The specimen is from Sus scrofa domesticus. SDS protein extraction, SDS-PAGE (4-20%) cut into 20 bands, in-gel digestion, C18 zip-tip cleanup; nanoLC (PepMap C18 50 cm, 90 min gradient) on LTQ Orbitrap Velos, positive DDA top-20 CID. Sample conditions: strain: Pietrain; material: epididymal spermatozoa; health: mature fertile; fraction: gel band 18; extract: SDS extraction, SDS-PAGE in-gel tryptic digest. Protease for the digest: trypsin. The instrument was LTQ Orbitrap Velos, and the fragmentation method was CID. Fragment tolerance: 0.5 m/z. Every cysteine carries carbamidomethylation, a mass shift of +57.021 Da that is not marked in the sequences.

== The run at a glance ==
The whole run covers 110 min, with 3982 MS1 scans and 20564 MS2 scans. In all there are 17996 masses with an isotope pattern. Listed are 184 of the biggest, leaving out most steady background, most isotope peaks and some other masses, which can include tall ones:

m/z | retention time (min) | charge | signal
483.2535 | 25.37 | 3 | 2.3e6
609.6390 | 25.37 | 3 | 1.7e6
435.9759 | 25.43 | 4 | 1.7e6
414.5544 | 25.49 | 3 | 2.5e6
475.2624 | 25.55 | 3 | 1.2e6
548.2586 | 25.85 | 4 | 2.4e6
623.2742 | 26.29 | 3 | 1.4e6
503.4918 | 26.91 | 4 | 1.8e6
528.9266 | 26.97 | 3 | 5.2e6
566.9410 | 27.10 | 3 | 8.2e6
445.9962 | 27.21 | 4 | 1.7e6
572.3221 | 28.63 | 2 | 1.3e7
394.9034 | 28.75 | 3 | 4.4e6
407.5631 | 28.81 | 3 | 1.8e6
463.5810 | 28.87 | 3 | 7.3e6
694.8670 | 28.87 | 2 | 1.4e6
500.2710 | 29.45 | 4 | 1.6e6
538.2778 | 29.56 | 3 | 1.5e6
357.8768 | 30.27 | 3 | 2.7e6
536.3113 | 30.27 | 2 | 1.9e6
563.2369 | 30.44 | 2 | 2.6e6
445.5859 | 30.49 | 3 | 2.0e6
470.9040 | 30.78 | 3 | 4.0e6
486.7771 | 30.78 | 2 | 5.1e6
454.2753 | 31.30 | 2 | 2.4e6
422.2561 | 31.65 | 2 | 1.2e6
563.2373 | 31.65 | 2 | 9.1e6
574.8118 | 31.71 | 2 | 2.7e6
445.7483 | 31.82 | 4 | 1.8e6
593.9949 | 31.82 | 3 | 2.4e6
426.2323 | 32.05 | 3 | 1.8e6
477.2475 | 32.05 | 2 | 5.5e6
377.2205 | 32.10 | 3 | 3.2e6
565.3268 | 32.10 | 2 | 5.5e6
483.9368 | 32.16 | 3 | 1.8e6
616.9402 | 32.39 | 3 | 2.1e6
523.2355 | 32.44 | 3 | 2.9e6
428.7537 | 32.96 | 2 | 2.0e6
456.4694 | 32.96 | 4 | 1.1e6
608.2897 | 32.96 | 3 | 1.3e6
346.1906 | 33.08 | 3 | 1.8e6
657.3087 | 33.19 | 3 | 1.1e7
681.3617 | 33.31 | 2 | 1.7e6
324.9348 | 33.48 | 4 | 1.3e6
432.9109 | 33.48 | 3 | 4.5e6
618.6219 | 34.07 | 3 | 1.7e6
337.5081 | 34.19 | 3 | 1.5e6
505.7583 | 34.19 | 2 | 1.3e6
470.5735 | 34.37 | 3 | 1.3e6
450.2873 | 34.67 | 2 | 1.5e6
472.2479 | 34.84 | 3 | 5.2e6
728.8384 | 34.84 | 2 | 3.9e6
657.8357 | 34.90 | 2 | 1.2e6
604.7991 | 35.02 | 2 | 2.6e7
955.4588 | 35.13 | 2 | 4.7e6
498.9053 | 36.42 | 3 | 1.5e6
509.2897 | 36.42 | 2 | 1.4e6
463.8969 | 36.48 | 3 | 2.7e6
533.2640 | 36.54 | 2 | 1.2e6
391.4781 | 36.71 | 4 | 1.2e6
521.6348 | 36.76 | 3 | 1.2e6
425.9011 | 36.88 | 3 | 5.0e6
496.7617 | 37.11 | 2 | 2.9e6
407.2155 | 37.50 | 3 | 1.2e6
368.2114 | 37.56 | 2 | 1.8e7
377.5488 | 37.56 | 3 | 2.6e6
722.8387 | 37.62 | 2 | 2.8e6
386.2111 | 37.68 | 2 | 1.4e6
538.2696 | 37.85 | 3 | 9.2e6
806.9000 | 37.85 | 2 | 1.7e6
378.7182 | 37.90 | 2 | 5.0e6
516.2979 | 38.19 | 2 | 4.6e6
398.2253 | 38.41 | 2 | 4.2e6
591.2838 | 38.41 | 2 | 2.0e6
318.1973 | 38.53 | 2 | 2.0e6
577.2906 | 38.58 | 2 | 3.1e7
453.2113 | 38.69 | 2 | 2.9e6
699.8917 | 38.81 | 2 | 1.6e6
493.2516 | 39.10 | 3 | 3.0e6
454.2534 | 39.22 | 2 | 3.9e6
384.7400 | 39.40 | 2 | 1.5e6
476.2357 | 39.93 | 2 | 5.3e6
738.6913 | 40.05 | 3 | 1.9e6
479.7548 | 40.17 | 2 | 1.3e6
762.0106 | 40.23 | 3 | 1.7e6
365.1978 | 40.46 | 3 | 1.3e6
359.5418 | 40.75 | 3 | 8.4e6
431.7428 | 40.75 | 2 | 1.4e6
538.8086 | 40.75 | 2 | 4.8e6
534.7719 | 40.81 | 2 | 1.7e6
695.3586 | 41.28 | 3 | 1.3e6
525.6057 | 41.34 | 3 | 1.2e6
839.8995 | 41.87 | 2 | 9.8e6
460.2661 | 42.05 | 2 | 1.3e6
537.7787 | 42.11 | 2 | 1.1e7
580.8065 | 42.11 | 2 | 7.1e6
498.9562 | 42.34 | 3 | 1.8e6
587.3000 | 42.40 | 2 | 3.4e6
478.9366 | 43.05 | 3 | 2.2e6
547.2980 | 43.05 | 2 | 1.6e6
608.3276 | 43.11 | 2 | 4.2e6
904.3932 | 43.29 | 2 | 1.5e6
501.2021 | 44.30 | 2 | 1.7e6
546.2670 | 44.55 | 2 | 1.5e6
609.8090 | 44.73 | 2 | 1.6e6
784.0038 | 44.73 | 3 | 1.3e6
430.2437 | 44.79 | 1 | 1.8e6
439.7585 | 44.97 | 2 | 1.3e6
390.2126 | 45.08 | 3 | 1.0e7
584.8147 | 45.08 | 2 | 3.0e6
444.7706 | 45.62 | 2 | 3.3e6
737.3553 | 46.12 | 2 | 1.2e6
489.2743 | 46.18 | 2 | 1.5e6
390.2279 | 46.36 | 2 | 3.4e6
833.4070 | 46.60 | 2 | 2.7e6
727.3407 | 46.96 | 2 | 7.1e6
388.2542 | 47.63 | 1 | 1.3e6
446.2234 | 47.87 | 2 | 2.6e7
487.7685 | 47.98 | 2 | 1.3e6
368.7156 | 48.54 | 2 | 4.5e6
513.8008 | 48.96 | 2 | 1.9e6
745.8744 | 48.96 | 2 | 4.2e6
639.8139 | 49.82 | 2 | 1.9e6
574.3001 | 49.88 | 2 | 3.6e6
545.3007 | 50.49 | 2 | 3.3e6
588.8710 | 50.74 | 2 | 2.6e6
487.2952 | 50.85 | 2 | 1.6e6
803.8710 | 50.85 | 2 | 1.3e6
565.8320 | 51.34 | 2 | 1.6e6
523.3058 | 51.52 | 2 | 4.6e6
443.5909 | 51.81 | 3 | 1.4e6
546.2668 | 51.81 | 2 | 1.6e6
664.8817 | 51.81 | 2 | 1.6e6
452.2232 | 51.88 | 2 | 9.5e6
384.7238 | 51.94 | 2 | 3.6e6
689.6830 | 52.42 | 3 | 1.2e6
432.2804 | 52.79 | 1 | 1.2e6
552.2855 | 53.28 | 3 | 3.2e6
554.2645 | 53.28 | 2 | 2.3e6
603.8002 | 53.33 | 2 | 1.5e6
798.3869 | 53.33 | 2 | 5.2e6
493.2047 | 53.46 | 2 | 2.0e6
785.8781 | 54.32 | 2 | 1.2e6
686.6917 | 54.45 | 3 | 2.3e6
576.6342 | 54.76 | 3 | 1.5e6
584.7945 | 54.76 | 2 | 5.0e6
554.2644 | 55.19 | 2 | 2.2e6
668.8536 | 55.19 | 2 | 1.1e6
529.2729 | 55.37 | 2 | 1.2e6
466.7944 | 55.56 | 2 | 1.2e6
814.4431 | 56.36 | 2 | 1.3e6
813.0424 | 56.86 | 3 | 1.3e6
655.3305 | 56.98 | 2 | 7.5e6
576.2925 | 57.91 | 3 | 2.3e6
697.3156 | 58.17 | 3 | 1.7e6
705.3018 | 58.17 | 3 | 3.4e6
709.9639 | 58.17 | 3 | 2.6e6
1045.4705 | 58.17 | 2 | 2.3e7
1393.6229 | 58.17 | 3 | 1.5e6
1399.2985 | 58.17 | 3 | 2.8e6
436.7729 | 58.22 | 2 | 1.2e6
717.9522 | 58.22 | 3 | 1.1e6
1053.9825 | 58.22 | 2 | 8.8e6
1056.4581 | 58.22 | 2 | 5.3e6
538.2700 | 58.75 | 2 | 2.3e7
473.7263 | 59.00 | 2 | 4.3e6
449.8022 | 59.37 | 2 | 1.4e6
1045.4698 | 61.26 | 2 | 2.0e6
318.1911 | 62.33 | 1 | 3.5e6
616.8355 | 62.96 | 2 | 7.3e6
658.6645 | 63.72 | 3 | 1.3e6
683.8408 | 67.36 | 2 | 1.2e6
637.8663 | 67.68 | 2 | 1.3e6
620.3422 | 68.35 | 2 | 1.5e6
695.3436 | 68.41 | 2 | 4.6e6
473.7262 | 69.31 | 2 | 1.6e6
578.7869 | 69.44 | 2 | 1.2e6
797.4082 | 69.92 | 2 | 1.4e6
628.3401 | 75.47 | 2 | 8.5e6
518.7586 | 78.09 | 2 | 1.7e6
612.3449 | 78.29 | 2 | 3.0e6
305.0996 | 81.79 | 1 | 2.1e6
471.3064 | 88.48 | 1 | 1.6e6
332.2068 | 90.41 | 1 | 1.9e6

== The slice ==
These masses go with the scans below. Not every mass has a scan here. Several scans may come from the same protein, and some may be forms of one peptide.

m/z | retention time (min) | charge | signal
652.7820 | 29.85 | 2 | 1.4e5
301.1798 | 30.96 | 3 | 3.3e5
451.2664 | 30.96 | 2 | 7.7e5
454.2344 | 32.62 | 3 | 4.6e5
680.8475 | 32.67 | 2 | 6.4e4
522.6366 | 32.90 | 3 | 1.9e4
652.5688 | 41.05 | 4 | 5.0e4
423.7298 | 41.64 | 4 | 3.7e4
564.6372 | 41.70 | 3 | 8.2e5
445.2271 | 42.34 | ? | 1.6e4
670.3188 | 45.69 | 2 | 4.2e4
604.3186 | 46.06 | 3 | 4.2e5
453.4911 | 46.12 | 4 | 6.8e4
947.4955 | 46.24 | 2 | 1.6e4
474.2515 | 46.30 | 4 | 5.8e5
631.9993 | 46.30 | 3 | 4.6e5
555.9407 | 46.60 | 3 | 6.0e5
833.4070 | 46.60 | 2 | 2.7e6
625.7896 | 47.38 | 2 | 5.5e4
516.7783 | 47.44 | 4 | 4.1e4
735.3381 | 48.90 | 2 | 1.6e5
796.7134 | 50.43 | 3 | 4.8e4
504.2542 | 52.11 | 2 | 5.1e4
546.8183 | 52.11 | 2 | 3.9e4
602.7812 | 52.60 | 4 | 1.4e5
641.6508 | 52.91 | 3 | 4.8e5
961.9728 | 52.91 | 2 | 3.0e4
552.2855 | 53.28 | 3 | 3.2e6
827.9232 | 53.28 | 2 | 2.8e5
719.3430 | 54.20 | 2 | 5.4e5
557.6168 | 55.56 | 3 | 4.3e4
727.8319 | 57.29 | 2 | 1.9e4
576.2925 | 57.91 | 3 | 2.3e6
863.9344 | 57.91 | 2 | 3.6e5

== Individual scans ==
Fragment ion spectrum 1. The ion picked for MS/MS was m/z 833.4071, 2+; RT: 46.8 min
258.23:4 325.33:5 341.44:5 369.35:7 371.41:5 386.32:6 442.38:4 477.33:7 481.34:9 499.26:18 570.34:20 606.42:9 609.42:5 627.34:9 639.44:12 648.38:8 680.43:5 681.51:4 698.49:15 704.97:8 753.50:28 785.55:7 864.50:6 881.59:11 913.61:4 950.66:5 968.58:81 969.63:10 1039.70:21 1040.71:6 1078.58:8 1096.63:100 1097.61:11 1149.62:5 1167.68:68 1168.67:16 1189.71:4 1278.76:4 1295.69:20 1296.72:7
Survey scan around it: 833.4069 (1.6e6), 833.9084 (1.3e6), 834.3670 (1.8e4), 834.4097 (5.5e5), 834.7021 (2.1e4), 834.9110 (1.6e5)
Interpretation: ADALQAGASQFETSAAK (99%)
Protein: Vesicle associated membrane protein 3 (VAMP3, A0A287BEC7)
Ions assigned: 258.23 = b3 | 371.41 = b4 | 477.33 = y5 | 481.34 = b5-18 | 499.26 = b5 | 570.34 = b6 | 606.42 = y6 | 609.42 = b7-18 | 627.34 = b7 | 639.44 = y13-18^2 | 648.38 = y13^2 | 680.43 = b8-18 | 698.49 = b8 | 704.97 = y14^2 | 753.50 = y7 | 785.55 = b9 | 864.50 = y8-17 | 881.59 = y8 | 913.61 = b10 | 950.66 = y9-18 | 968.58 = y9 | 969.63 = y9 isotope | 1039.70 = y10 | 1040.71 = y10 isotope | 1078.58 = y11-18 | 1096.63 = y11 | 1097.61 = y11 isotope | 1149.62 = y12-18 | 1167.68 = y12 | 1168.67 = y12 isotope | 1189.71 = b12 | 1278.76 = y13-17 | 1295.69 = y13 | 1296.72 = y13 isotope

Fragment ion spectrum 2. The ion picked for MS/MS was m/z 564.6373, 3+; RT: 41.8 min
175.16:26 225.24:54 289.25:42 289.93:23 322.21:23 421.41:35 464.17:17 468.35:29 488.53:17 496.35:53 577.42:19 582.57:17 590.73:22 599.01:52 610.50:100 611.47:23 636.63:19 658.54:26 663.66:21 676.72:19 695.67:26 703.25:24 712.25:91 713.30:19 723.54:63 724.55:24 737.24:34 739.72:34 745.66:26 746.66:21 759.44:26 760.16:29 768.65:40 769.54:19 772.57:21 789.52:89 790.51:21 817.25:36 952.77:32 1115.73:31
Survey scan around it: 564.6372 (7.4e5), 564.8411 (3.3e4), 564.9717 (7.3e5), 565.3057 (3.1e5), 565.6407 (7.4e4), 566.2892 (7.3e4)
Interpretation: RLPENLYNDRVFR (99%)
Protein: Cytochrome b-c1 complex subunit 7 (UQCRB, A0A4X1U2M7)
Ions assigned: 175.16 = y1 | 289.25 = y4^2 | 322.21 = y2 | 421.41 = y3 | 468.35 = a4 | 496.35 = b4 | 577.42 = y4 | 599.01 = y9^2 | 610.50 = b5 | 611.47 = b5 isotope | 636.63 = b10^2 | 663.66 = y10^2 | 712.25 = y11^2 | 723.54 = b6 | 724.55 = b6 isotope | 759.44 = b12^2 or y12-18^2 | 768.65 = y12^2 | 1115.73 = b9

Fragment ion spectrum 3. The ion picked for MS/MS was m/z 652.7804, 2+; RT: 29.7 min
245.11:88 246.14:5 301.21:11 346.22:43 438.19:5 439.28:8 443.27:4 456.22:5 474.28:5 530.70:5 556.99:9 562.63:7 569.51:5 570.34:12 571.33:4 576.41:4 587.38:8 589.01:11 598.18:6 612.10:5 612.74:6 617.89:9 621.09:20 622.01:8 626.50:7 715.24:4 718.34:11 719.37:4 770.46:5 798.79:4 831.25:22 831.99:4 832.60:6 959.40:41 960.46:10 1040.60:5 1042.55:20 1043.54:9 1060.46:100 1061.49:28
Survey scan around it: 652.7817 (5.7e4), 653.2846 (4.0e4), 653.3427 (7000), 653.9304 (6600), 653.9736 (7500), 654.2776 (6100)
Interpretation: YHCQELQTPE (99%)
Protein: Cystatin LXN-type domain-containing protein (A0A8D1V2U2)
Ions assigned: 245.11 = y2 | 301.21 = b2 | 346.22 = y3 | 443.27 = b3-18 | 456.22 = y4-18 | 474.28 = y4 | 570.34 = y5-17 or b9-18^2 | 587.38 = y5 | 589.01 = b4 | 718.34 = b5 | 719.37 = b5 isotope | 831.25 = b6 | 959.40 = b7 | 960.46 = b7 isotope | 1042.55 = b8-18 | 1043.54 = b8-18 isotope | 1060.46 = b8 | 1061.49 = b8 isotope

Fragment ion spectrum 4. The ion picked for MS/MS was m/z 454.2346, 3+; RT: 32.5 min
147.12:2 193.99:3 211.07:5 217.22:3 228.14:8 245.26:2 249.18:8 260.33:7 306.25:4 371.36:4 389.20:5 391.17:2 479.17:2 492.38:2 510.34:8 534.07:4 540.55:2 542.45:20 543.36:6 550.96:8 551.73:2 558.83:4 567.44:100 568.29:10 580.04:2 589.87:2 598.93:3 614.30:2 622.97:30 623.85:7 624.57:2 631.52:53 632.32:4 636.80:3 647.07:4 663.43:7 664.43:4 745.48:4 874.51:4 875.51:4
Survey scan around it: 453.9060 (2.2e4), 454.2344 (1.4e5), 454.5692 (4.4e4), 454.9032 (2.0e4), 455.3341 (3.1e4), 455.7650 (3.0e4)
Interpretation: VQNIRDMDELK (99%)
Protein: Thioredoxin domain-containing protein 8 (TXNDC8, A0A8D0J108)
Ions assigned: 147.12 = y1 | 211.07 = b2-17 | 228.14 = b2 | 260.33 = y2 | 306.25 = b5^2 | 389.20 = y3 | 510.34 = y8^2 | 542.45 = b9-18^2 | 567.44 = y9^2 | 631.52 = y10^2

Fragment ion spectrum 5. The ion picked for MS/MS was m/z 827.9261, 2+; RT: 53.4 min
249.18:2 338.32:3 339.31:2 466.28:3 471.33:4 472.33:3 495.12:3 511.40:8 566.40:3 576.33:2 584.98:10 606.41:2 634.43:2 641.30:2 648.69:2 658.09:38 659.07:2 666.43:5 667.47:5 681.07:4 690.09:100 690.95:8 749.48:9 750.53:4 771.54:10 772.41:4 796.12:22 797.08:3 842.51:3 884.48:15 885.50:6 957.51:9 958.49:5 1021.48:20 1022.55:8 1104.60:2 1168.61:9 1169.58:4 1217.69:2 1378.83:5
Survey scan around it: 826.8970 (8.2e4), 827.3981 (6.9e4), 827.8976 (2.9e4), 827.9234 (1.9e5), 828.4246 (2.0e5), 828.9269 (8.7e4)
Interpretation: IYPLFHAM[+15.9949]SLQYR (99%)
Protein: Thioredoxin domain-containing protein 8 (TXNDC8, A0A8D0J108)
Ions assigned: 249.18 = a2 | 338.32 = y2 | 466.28 = y3 | 511.40 = y8^2 | 584.98 = y9^2 | 606.41 = a5 | 634.43 = b5 | 641.30 = y10^2 | 666.43 = y5 | 681.07 = y11-18^2 | 690.09 = y11^2 | 771.54 = b6 or y12^2 | 842.51 = b7 | 884.48 = y7 | 885.50 = y7 isotope | 1021.48 = y8 | 1022.55 = y8 isotope | 1168.61 = y9 | 1169.58 = y9 isotope | 1378.83 = y11

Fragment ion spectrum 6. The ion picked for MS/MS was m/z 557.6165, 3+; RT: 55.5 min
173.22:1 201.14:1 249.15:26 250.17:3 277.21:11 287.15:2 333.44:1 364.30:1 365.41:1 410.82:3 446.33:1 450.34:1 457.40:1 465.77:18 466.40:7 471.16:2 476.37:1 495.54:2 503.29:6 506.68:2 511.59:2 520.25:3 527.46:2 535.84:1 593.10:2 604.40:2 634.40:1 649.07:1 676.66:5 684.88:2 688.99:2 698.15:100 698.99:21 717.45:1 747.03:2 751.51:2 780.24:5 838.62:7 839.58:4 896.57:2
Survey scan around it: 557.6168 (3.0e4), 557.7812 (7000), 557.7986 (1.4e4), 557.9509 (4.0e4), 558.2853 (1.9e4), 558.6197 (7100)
Compared with scan 5, this peptide measures about 15.99 Da heavier. The peaks in common include that scan's y3. Shifted by that mass, divided by the ion's charge: that scan's y9^2 to 593.10, y11^2 to 698.15.
Interpretation: IYPLFHAM[+31.9898]SLQYR (85%)
Protein: Thioredoxin domain-containing protein 8 (TXNDC8, A0A8D0J108)
Ions assigned: 249.15 = a2 | 277.21 = b2 | 465.77 = y11^3 | 466.40 = y3 | 503.29 = b8^2 | 520.25 = y12^3 | 593.10 = y9^2 | 688.99 = y11-18^2 | 698.15 = y11^2

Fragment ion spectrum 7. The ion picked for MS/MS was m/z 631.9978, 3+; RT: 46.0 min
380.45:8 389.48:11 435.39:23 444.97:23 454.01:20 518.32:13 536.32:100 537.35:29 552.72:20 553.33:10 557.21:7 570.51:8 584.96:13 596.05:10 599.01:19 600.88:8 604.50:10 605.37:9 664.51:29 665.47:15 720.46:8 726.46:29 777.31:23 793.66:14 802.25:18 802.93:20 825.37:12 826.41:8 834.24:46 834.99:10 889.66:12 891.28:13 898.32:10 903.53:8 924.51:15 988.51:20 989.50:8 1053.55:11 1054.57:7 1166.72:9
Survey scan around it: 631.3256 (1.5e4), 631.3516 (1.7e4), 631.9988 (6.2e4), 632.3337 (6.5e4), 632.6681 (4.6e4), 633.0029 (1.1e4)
Against scan 4, this peptide measures about 533.29 Da heavier. Moved by the same mass, divided by the ion's charge: scan 4's y8^2 to 777.31 (y12^2 here), y9^2 to 834.24 (y13^2 here), y10^2 to 898.32 (y14^2 here).
Interpretation: VQNIRDM[+15.9949]DELKTFLR (99%)
Protein: Thioredoxin domain-containing protein 8 (TXNDC8, A0A8D0J108)
Ions assigned: 389.48 = y6^2 | 435.39 = y3 | 444.97 = y7-18^2 | 454.01 = y7^2 | 518.32 = y4-18 or y12^3 | 536.32 = y4 | 537.35 = y4 isotope | 584.96 = y9^2 | 664.51 = y5 | 665.47 = y5 isotope | 720.46 = y11^2 | 726.46 = b6 | 777.31 = y12^2 | 834.24 = y13^2 | 898.32 = y14^2 | 988.51 = b8 | 989.50 = b8 isotope

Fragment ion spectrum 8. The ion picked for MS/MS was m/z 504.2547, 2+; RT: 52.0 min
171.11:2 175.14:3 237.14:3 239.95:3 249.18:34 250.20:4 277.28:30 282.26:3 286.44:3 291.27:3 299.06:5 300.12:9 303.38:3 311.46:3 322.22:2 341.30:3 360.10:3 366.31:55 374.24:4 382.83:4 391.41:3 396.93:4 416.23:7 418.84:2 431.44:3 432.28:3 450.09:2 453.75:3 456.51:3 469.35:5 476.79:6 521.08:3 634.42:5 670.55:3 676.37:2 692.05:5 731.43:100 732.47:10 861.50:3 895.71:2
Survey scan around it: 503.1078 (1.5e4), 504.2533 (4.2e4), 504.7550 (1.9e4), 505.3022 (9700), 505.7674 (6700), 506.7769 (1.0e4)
Against scan 5, this peptide measures about 647.34 Da lighter. Moved by the same mass, divided by the ion's charge: that scan's y7 to 237.14 (y2 here), y11 to 731.43 (y6 here), y11^2 to 366.31 (y6^2 here).
Interpretation: IYPLFHAM[+15.9949] (98%)
Protein: Thioredoxin domain-containing protein 8 (TXNDC8, A0A8D0J108)
Ions assigned: 237.14 = y2 | 249.18 = a2 | 277.28 = b2 | 366.31 = y6^2 | 469.35 = b4-18 | 731.43 = y6 | 732.47 = y6 isotope

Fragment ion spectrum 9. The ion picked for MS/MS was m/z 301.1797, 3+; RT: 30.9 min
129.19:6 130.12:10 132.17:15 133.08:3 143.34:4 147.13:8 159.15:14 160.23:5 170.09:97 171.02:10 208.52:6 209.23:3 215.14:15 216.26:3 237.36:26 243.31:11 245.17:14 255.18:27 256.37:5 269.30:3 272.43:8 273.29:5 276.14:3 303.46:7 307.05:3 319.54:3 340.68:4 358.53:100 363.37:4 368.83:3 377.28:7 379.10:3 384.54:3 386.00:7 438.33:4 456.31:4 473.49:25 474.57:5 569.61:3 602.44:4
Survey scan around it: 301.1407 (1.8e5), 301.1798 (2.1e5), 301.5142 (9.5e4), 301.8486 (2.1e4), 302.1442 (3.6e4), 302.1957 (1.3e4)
Interpretation: WLEGIRK (99%)
Protein: Cytochrome b-c1 complex subunit 7 (UQCRB, A0A4X1U2M7)
Ions assigned: 130.12 = y1-17 | 147.13 = y1 | 159.15 = immonium W | 237.36 = y4^2 | 303.46 = y2 | 358.53 = y6^2 | 473.49 = y4 | 474.57 = y4 isotope | 602.44 = y5

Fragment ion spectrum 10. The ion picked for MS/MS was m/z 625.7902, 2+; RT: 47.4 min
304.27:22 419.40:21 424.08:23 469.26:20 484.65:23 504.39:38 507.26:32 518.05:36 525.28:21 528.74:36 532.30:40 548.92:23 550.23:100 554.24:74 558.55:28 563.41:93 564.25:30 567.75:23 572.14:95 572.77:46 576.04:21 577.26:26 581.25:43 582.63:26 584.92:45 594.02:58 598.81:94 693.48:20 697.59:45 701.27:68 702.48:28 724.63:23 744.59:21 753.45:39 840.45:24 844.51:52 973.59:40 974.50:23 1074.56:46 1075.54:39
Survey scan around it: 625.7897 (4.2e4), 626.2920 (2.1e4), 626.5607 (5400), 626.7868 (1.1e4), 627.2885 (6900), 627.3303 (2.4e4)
Interpretation: EHGLIFM[+15.9949]ETSA (99%)
Protein: RAB2A, member RAS oncogene family (RAB2A, A0A0B8RSC2)
Ions assigned: 419.40 = b4-18 | 550.23 = b5 | 554.24 = y5 | 697.59 = b6 | 701.27 = y6 | 844.51 = b7 | 973.59 = b8 | 974.50 = b8 isotope | 1074.56 = b9 | 1075.54 = b9 isotope

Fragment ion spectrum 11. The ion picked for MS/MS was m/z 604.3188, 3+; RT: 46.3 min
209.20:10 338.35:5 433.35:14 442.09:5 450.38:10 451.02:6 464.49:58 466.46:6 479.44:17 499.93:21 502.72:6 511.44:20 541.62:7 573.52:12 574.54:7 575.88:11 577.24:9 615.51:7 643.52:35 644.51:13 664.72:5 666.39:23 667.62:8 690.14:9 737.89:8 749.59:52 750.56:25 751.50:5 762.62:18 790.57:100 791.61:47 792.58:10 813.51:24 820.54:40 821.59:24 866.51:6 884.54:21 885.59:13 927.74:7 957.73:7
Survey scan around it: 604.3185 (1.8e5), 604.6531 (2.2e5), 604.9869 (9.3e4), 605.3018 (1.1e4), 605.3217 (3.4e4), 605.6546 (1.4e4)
Relative to scan 5, this peptide measures about 156.10 Da heavier. Recurring here: scan 5's y2, y3, y5, y7, y8^2 and y11^2. Moved by the same mass: that scan's b5 to 790.57 (b6 here).
Interpretation: RIYPLFHAM[+15.9949]SLQYR (99%)
Protein: Thioredoxin domain-containing protein 8 (TXNDC8, A0A8D0J108)
Ions assigned: 338.35 = y2 | 433.35 = b3 | 464.49 = b7^2 | 466.46 = y3 | 499.93 = b8^2 | 511.44 = y8^2 | 573.52 = b9^2 | 575.88 = y9-18^2 | 615.51 = a5 | 643.52 = b5 | 644.51 = b5 isotope | 666.39 = y5 | 690.14 = y11^2 | 762.62 = y12-18^2 or a6 | 790.57 = b6 | 791.61 = b6 isotope | 813.51 = y6 | 866.51 = y7-18 | 884.54 = y7 | 885.59 = y7 isotope | 927.74 = b7

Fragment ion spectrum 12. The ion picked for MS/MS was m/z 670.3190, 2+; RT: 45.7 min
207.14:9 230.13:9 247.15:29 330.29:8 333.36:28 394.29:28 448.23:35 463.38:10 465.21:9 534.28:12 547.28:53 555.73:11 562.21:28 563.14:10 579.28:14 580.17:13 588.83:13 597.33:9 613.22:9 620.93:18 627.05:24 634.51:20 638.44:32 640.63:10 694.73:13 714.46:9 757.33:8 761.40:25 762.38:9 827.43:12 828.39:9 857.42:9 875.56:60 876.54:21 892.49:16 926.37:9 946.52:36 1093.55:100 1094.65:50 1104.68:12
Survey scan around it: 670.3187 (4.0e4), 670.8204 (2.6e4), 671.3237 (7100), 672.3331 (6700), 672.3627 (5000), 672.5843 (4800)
Interpretation: VM[+15.9949]FANVDVDSAR (99%)
Protein: Thioredoxin domain-containing protein 8 (TXNDC8, A0A8D0J108)
Ions assigned: 230.13 = b2-17 | 247.15 = b2 | 333.36 = y3 | 394.29 = b3 | 448.23 = y4 | 465.21 = b4 | 547.28 = y5 | 562.21 = b5-17 | 563.14 = b5-17 isotope | 579.28 = b5 | 620.93 = y11^2 | 761.40 = y7 | 762.38 = y7 isotope | 857.42 = y8-18 | 875.56 = y8 | 876.54 = y8 isotope | 892.49 = b8 | 946.52 = y9 | 1093.55 = y10 | 1094.65 = y10 isotope

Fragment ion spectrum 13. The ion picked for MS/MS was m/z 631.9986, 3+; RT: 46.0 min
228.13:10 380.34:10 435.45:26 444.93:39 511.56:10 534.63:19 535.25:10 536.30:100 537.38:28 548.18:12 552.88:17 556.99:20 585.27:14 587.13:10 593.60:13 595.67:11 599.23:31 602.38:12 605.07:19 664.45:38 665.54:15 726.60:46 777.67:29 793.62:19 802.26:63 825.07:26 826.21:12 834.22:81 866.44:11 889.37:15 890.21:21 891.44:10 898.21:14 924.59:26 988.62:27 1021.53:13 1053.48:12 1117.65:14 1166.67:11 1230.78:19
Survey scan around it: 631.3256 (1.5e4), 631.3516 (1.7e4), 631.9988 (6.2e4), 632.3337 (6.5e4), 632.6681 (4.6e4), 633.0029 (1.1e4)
Same precursor as scan 7 and at about the same time. Recurring here: scan 7's b6, b8, y3, y5, y9^2, y13^2 and y14^2.
Interpretation: VQNIRDM[+15.9949]DELKTFLR (99%)
Protein: Thioredoxin domain-containing protein 8 (TXNDC8, A0A8D0J108)
Ions assigned: 435.45 = y3 | 444.93 = y7-18^2 | 511.56 = y8^2 | 536.30 = y4 or b13^3 | 585.27 = y9^2 | 599.23 = y14^3 | 664.45 = y5 | 665.54 = y5 isotope | 726.60 = b6 | 777.67 = y6 | 825.07 = y13-18^2 | 834.22 = y13^2 | 898.21 = y14^2 | 988.62 = b8 | 1117.65 = b9 | 1230.78 = b10

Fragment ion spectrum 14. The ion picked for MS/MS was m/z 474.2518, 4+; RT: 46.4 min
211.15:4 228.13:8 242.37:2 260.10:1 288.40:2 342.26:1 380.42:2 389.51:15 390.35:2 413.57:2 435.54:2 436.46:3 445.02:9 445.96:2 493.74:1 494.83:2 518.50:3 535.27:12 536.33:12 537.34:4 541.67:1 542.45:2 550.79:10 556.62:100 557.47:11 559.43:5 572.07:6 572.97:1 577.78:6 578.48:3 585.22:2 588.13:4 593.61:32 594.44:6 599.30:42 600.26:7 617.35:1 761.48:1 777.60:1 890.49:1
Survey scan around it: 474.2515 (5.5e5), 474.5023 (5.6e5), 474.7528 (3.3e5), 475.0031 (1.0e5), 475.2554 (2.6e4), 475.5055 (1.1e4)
Interpretation: VQNIRDM[+15.9949]DELKTFLR (99%)
Protein: Thioredoxin domain-containing protein 8 (TXNDC8, A0A8D0J108)
Ions assigned: 211.15 = b2-17 | 228.13 = b2 | 389.51 = y6^2 | 445.02 = y7-18^2 | 556.62 = y13^3 | 559.43 = b9^2 | 599.30 = y14^3

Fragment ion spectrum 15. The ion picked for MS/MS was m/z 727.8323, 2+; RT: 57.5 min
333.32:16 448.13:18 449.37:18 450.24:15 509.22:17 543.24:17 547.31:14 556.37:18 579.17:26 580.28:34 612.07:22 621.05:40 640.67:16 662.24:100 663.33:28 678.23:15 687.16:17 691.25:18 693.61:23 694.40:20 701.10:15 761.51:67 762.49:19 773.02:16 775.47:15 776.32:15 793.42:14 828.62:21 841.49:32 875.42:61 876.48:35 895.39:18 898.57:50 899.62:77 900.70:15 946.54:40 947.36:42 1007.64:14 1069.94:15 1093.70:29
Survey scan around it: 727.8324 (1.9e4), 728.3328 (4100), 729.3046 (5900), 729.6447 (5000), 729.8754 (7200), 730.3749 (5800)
Against scan 12, this peptide measures about 115.03 Da heavier. Recurring here: that scan's y3, y4, y5, y7, y8, y9, y10 and y11^2. Shifted by that mass: that scan's b3 to 509.22 (b4 here), b4 to 580.28 (b5 here), b8 to 1007.64 (b9 here).
Interpretation: N[+0.9840]VM[+15.9949]FANVDVDSAR (95%)
Protein: Thioredoxin domain-containing protein 8 (TXNDC8, A0A8D0J108)
Ions assigned: 333.32 = y3 | 448.13 = y4 | 509.22 = b4 | 547.31 = y5 | 580.28 = b5 | 621.05 = y11^2 | 662.24 = y6 | 663.33 = y6 isotope | 761.51 = y7 | 762.49 = y7 isotope | 775.47 = b7-18 | 776.32 = b7-17 | 793.42 = b7 | 875.42 = y8 | 876.48 = y8 isotope | 946.54 = y9 | 1007.64 = b9 | 1093.70 = y10

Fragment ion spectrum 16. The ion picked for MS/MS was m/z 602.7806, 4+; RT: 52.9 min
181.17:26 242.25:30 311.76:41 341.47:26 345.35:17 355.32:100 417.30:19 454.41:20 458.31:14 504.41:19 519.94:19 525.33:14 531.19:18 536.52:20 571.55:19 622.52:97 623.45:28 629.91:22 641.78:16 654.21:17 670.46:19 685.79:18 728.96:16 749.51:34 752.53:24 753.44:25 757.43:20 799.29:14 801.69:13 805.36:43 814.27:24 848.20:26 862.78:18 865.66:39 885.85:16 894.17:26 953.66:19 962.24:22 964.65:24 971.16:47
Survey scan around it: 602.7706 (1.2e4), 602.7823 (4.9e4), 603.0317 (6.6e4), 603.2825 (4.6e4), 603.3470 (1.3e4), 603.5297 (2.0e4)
Interpretation: unidentified

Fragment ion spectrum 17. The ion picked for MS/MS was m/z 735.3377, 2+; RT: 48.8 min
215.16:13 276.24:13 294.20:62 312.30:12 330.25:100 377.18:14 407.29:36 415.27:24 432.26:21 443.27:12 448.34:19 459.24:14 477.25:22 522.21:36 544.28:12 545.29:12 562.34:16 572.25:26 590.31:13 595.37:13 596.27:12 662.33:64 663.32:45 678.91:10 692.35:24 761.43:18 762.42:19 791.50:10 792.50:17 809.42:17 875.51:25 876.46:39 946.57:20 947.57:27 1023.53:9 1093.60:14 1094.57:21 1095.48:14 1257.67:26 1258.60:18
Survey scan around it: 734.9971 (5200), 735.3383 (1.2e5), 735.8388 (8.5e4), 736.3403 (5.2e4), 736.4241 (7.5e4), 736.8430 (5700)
Relative to scan 15, this peptide measures about 15.01 Da heavier. Shared peaks include scan 15's y4, y6, y7, y8, y9 and y10. Moved by the same mass: scan 15's b5 to 595.37.
Interpretation: NVM[+31.9898]FANVDVDSAR (85%)
Protein: Thioredoxin domain-containing protein 8 (TXNDC8, A0A8D0J108)
Ions assigned: 377.18 = b3 | 448.34 = y4 | 595.37 = b5 | 662.33 = y6 | 692.35 = b6-17 | 761.43 = y7 | 791.50 = b7-17 | 875.51 = y8 | 946.57 = y9 | 1093.60 = y10

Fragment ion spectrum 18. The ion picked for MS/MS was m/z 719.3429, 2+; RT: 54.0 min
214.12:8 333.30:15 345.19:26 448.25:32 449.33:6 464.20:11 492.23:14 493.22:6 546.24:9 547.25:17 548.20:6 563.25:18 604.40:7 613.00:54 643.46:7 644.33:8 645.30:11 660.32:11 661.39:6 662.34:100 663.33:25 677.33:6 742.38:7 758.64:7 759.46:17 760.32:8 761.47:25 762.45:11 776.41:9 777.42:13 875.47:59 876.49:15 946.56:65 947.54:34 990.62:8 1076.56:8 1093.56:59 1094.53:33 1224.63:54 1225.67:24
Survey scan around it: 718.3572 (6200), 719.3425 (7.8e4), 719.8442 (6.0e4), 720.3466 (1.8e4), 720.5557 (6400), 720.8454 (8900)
Compared with scan 17, this peptide measures about 31.99 Da lighter. Shared peaks include scan 17's y4, y6, y7, y8, y9 and y10. Moved by the same mass: that scan's b3 to 345.19, b5 to 563.25.
Interpretation: NVMFANVDVDSAR (99%)
Protein: Thioredoxin domain-containing protein 8 (TXNDC8, A0A8D0J108)
Ions assigned: 214.12 = b2 | 333.30 = y3 | 345.19 = b3 | 448.25 = y4 | 449.33 = y4 isotope | 464.20 = a4 | 492.23 = b4 | 546.24 = b5-17 | 547.25 = y5 or y10^2 | 563.25 = b5 | 613.00 = y11^2 | 644.33 = y6-18 | 645.30 = y6-17 | 660.32 = b6-17 | 662.34 = y6 | 663.33 = y6 isotope | 677.33 = b6 | 759.46 = b7-17 | 760.32 = b7-17 isotope | 761.47 = y7 | 762.45 = y7 isotope | 776.41 = b7 | 875.47 = y8 | 876.49 = y8 isotope | 946.56 = y9 | 947.54 = y9 isotope | 990.62 = b9 | 1076.56 = y10-17 | 1093.56 = y10 | 1094.53 = y10 isotope | 1224.63 = y11 | 1225.67 = y11 isotope

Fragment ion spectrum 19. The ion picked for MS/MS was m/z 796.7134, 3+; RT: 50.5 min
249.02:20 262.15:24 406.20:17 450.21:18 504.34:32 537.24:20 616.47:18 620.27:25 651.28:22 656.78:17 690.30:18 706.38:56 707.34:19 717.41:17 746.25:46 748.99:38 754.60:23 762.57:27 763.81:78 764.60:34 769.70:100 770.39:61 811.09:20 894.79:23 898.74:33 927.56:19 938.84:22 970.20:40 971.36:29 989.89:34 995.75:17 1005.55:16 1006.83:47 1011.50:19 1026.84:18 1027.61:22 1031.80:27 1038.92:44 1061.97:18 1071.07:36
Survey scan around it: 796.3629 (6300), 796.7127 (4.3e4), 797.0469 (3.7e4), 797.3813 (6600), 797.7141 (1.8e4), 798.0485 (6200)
Interpretation: [-17.0265]-QHSNSNM[+15.9949]VIM[+15.9949]LIGNKSDLESR (99%)
Protein: RAB2A, member RAS oncogene family (RAB2A, A0A0B8RSC2)
Ions assigned: 249.02 = b2 | 262.15 = y2 | 450.21 = b4 | 504.34 = y4 | 537.24 = b5 | 616.47 = y11^2 | 651.28 = b6 | 690.30 = y12^2 | 706.38 = y6 | 707.34 = y6 isotope | 746.25 = y13^2 | 970.20 = y17^2 | 1005.55 = y9 | 1026.84 = y18^2

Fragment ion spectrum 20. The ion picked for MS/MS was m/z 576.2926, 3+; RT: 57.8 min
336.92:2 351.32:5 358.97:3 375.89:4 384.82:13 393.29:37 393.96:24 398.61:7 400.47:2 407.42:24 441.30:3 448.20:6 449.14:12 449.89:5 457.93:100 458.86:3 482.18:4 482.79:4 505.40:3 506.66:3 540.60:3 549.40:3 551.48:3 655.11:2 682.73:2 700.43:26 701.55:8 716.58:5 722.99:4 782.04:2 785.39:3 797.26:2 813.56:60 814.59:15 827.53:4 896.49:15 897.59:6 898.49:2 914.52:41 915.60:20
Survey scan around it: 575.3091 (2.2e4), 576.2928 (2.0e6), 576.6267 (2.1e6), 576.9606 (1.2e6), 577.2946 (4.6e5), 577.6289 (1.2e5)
Interpretation: TYHINAIPTFQM[+15.9949]FK (90%)
Protein: Thioredoxin domain-containing protein 8 (TXNDC8, A0A8D0J108)
Ions assigned: 407.42 = b7^2 | 441.30 = y3 | 449.14 = y7-18^2 or y7-17^2 | 457.93 = y7^2 | 700.43 = b6 | 701.55 = b6 isotope | 716.58 = y5 | 813.56 = b7 or y13^2 | 896.49 = y7-18 | 897.59 = y7-18 isotope | 914.52 = y7 | 915.60 = y7 isotope

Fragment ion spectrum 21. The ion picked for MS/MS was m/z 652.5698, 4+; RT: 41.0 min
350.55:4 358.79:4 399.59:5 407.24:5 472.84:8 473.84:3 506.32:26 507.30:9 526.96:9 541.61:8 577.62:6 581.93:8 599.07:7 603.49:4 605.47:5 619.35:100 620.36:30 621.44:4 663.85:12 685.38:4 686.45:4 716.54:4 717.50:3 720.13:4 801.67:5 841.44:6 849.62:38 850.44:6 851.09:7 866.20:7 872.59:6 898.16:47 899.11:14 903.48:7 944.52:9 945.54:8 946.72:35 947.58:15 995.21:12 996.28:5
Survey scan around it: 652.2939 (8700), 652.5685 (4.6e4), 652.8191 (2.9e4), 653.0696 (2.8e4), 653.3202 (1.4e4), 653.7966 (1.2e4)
Interpretation: RSFDIPPPPM[+15.9949]DEKHPYYSSISK (90%)
Protein: Phosphoglycerate mutase (PGAM2, B5KJG2)
Ions assigned: 358.79 = b6^2 | 407.24 = b7^2 | 472.84 = y8^2 | 506.32 = b4 | 507.30 = b4 isotope | 605.47 = y10^2 | 619.35 = b5 | 620.36 = b5 isotope | 663.85 = y17^3 | 716.54 = b6 | 849.62 = y14^2 | 898.16 = y15^2 | 944.52 = y8 | 946.72 = y16^2 | 995.21 = y17^2

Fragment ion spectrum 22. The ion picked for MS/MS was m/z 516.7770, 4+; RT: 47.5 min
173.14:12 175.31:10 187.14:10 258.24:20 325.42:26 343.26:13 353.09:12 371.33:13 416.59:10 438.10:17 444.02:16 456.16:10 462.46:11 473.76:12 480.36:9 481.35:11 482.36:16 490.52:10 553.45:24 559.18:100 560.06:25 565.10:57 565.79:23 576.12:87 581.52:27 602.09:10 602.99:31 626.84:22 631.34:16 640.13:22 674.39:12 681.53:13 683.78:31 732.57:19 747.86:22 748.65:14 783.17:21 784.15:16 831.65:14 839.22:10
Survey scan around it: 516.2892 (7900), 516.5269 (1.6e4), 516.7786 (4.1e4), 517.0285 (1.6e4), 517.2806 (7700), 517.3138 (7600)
Interpretation: ADALQAGASQFETSAAKLKR selected as M+1 (95%)
Protein: Vesicle associated membrane protein 3 (VAMP3, A0A287BEC7)
Ions assigned: 175.31 = y1 | 187.14 = b2 | 258.24 = b3 | 353.09 = b4-18 | 371.33 = b4 | 456.16 = y12^3 | 559.18 = y16-18^3 | 565.10 = y16^3 | 576.12 = y10^2 | 602.99 = y17^3 | 640.13 = y11^2 | 683.78 = y12^2 | 747.86 = y14^2 | 783.17 = y15^2

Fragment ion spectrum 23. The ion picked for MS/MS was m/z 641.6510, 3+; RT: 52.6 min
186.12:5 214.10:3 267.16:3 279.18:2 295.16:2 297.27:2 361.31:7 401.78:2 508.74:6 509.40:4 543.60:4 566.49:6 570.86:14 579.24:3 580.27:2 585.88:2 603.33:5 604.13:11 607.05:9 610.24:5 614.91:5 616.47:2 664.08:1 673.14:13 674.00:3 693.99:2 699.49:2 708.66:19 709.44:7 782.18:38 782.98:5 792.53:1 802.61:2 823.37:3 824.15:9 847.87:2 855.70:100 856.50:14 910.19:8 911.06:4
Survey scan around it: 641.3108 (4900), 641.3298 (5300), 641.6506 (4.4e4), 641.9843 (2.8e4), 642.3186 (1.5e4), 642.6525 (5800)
Interpretation: NVM[+15.9949]FANVDVDSARELAR (99%)
Protein: Thioredoxin domain-containing protein 8 (TXNDC8, A0A8D0J108)
Ions assigned: 186.12 = a2 | 214.10 = b2 | 361.31 = b3 | 508.74 = y9^2 | 566.49 = y10^2 | 570.86 = y15^3 | 579.24 = b5 | 607.05 = y11-18^2 | 673.14 = y12^2 | 708.66 = y13^2 | 782.18 = y14^2 | 855.70 = y15^2

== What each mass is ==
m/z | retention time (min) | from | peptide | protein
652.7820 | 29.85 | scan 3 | YHCQELQTPE | Cystatin LXN-type domain-containing protein (A0A8D1V2U2)
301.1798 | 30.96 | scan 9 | WLEGIRK | UQCRB
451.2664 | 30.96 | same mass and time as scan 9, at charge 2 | WLEGIRK | UQCRB
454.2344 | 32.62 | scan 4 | VQNIRDMDELK | TXNDC8
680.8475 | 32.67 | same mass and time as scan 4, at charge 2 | VQNIRDMDELK | TXNDC8
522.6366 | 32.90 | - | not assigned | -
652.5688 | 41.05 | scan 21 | RSFDIPPPPM[+15.9949]DEKHPYYSSISK | PGAM2
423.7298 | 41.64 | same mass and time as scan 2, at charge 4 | RLPENLYNDRVFR | UQCRB
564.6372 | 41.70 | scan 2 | RLPENLYNDRVFR | UQCRB
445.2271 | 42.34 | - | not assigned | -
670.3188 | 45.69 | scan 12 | VM[+15.9949]FANVDVDSAR | TXNDC8
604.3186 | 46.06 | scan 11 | RIYPLFHAM[+15.9949]SLQYR | TXNDC8
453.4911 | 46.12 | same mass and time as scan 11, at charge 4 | RIYPLFHAM[+15.9949]SLQYR | TXNDC8
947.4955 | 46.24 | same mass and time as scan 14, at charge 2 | VQNIRDM[+15.9949]DELKTFLR | TXNDC8
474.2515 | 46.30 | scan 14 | VQNIRDM[+15.9949]DELKTFLR | TXNDC8
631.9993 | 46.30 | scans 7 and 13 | VQNIRDM[+15.9949]DELKTFLR | TXNDC8
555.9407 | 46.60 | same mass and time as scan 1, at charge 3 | ADALQAGASQFETSAAK | VAMP3
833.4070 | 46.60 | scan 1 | ADALQAGASQFETSAAK | VAMP3
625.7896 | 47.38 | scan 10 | EHGLIFM[+15.9949]ETSA | RAB2A
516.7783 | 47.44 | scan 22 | ADALQAGASQFETSAAKLKR selected as M+1 | VAMP3
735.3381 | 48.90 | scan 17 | NVM[+31.9898]FANVDVDSAR | TXNDC8
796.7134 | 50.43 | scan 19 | [-17.0265]-QHSNSNM[+15.9949]VIM[+15.9949]LIGNKSDLESR | RAB2A
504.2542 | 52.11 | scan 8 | IYPLFHAM[+15.9949] | TXNDC8
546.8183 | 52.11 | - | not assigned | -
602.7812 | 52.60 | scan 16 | not assigned | -
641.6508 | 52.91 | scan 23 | NVM[+15.9949]FANVDVDSARELAR | TXNDC8
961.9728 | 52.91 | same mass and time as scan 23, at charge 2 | NVM[+15.9949]FANVDVDSARELAR | TXNDC8
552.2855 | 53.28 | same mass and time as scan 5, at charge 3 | IYPLFHAM[+15.9949]SLQYR | TXNDC8
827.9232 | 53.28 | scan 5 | IYPLFHAM[+15.9949]SLQYR | TXNDC8
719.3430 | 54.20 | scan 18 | NVMFANVDVDSAR | TXNDC8
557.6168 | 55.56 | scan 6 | IYPLFHAM[+31.9898]SLQYR | TXNDC8
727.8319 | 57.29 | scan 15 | N[+0.9840]VM[+15.9949]FANVDVDSAR | TXNDC8
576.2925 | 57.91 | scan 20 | TYHINAIPTFQM[+15.9949]FK | TXNDC8
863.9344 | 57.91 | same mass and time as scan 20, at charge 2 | TYHINAIPTFQM[+15.9949]FK | TXNDC8

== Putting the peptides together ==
- Scans 1 and 22: 2 peptides of Vesicle associated membrane protein 3 (VAMP3, A0A287BEC7). These scans cover residues 53-72 of its 216 residues.
- Scans 2 and 9: 2 peptides of Cytochrome b-c1 complex subunit 7 (UQCRB, A0A4X1U2M7). These scans cover residues 13-19 and 50-62 of its 111 residues.
- Scans 4, 5, 6, 7, 8, 11, 12, 13, 14, 15, 17, 18, 20 and 23: 9 peptides of Thioredoxin domain-containing protein 8 (TXNDC8, A0A8D0J108). These scans cover residues 2-16 and 37-81 of its 127 residues.
- Scans 10 and 19: 2 peptides of RAB2A, member RAS oncogene family (RAB2A, A0A0B8RSC2). These scans cover residues 106-126 and 140-150 of its 212 residues.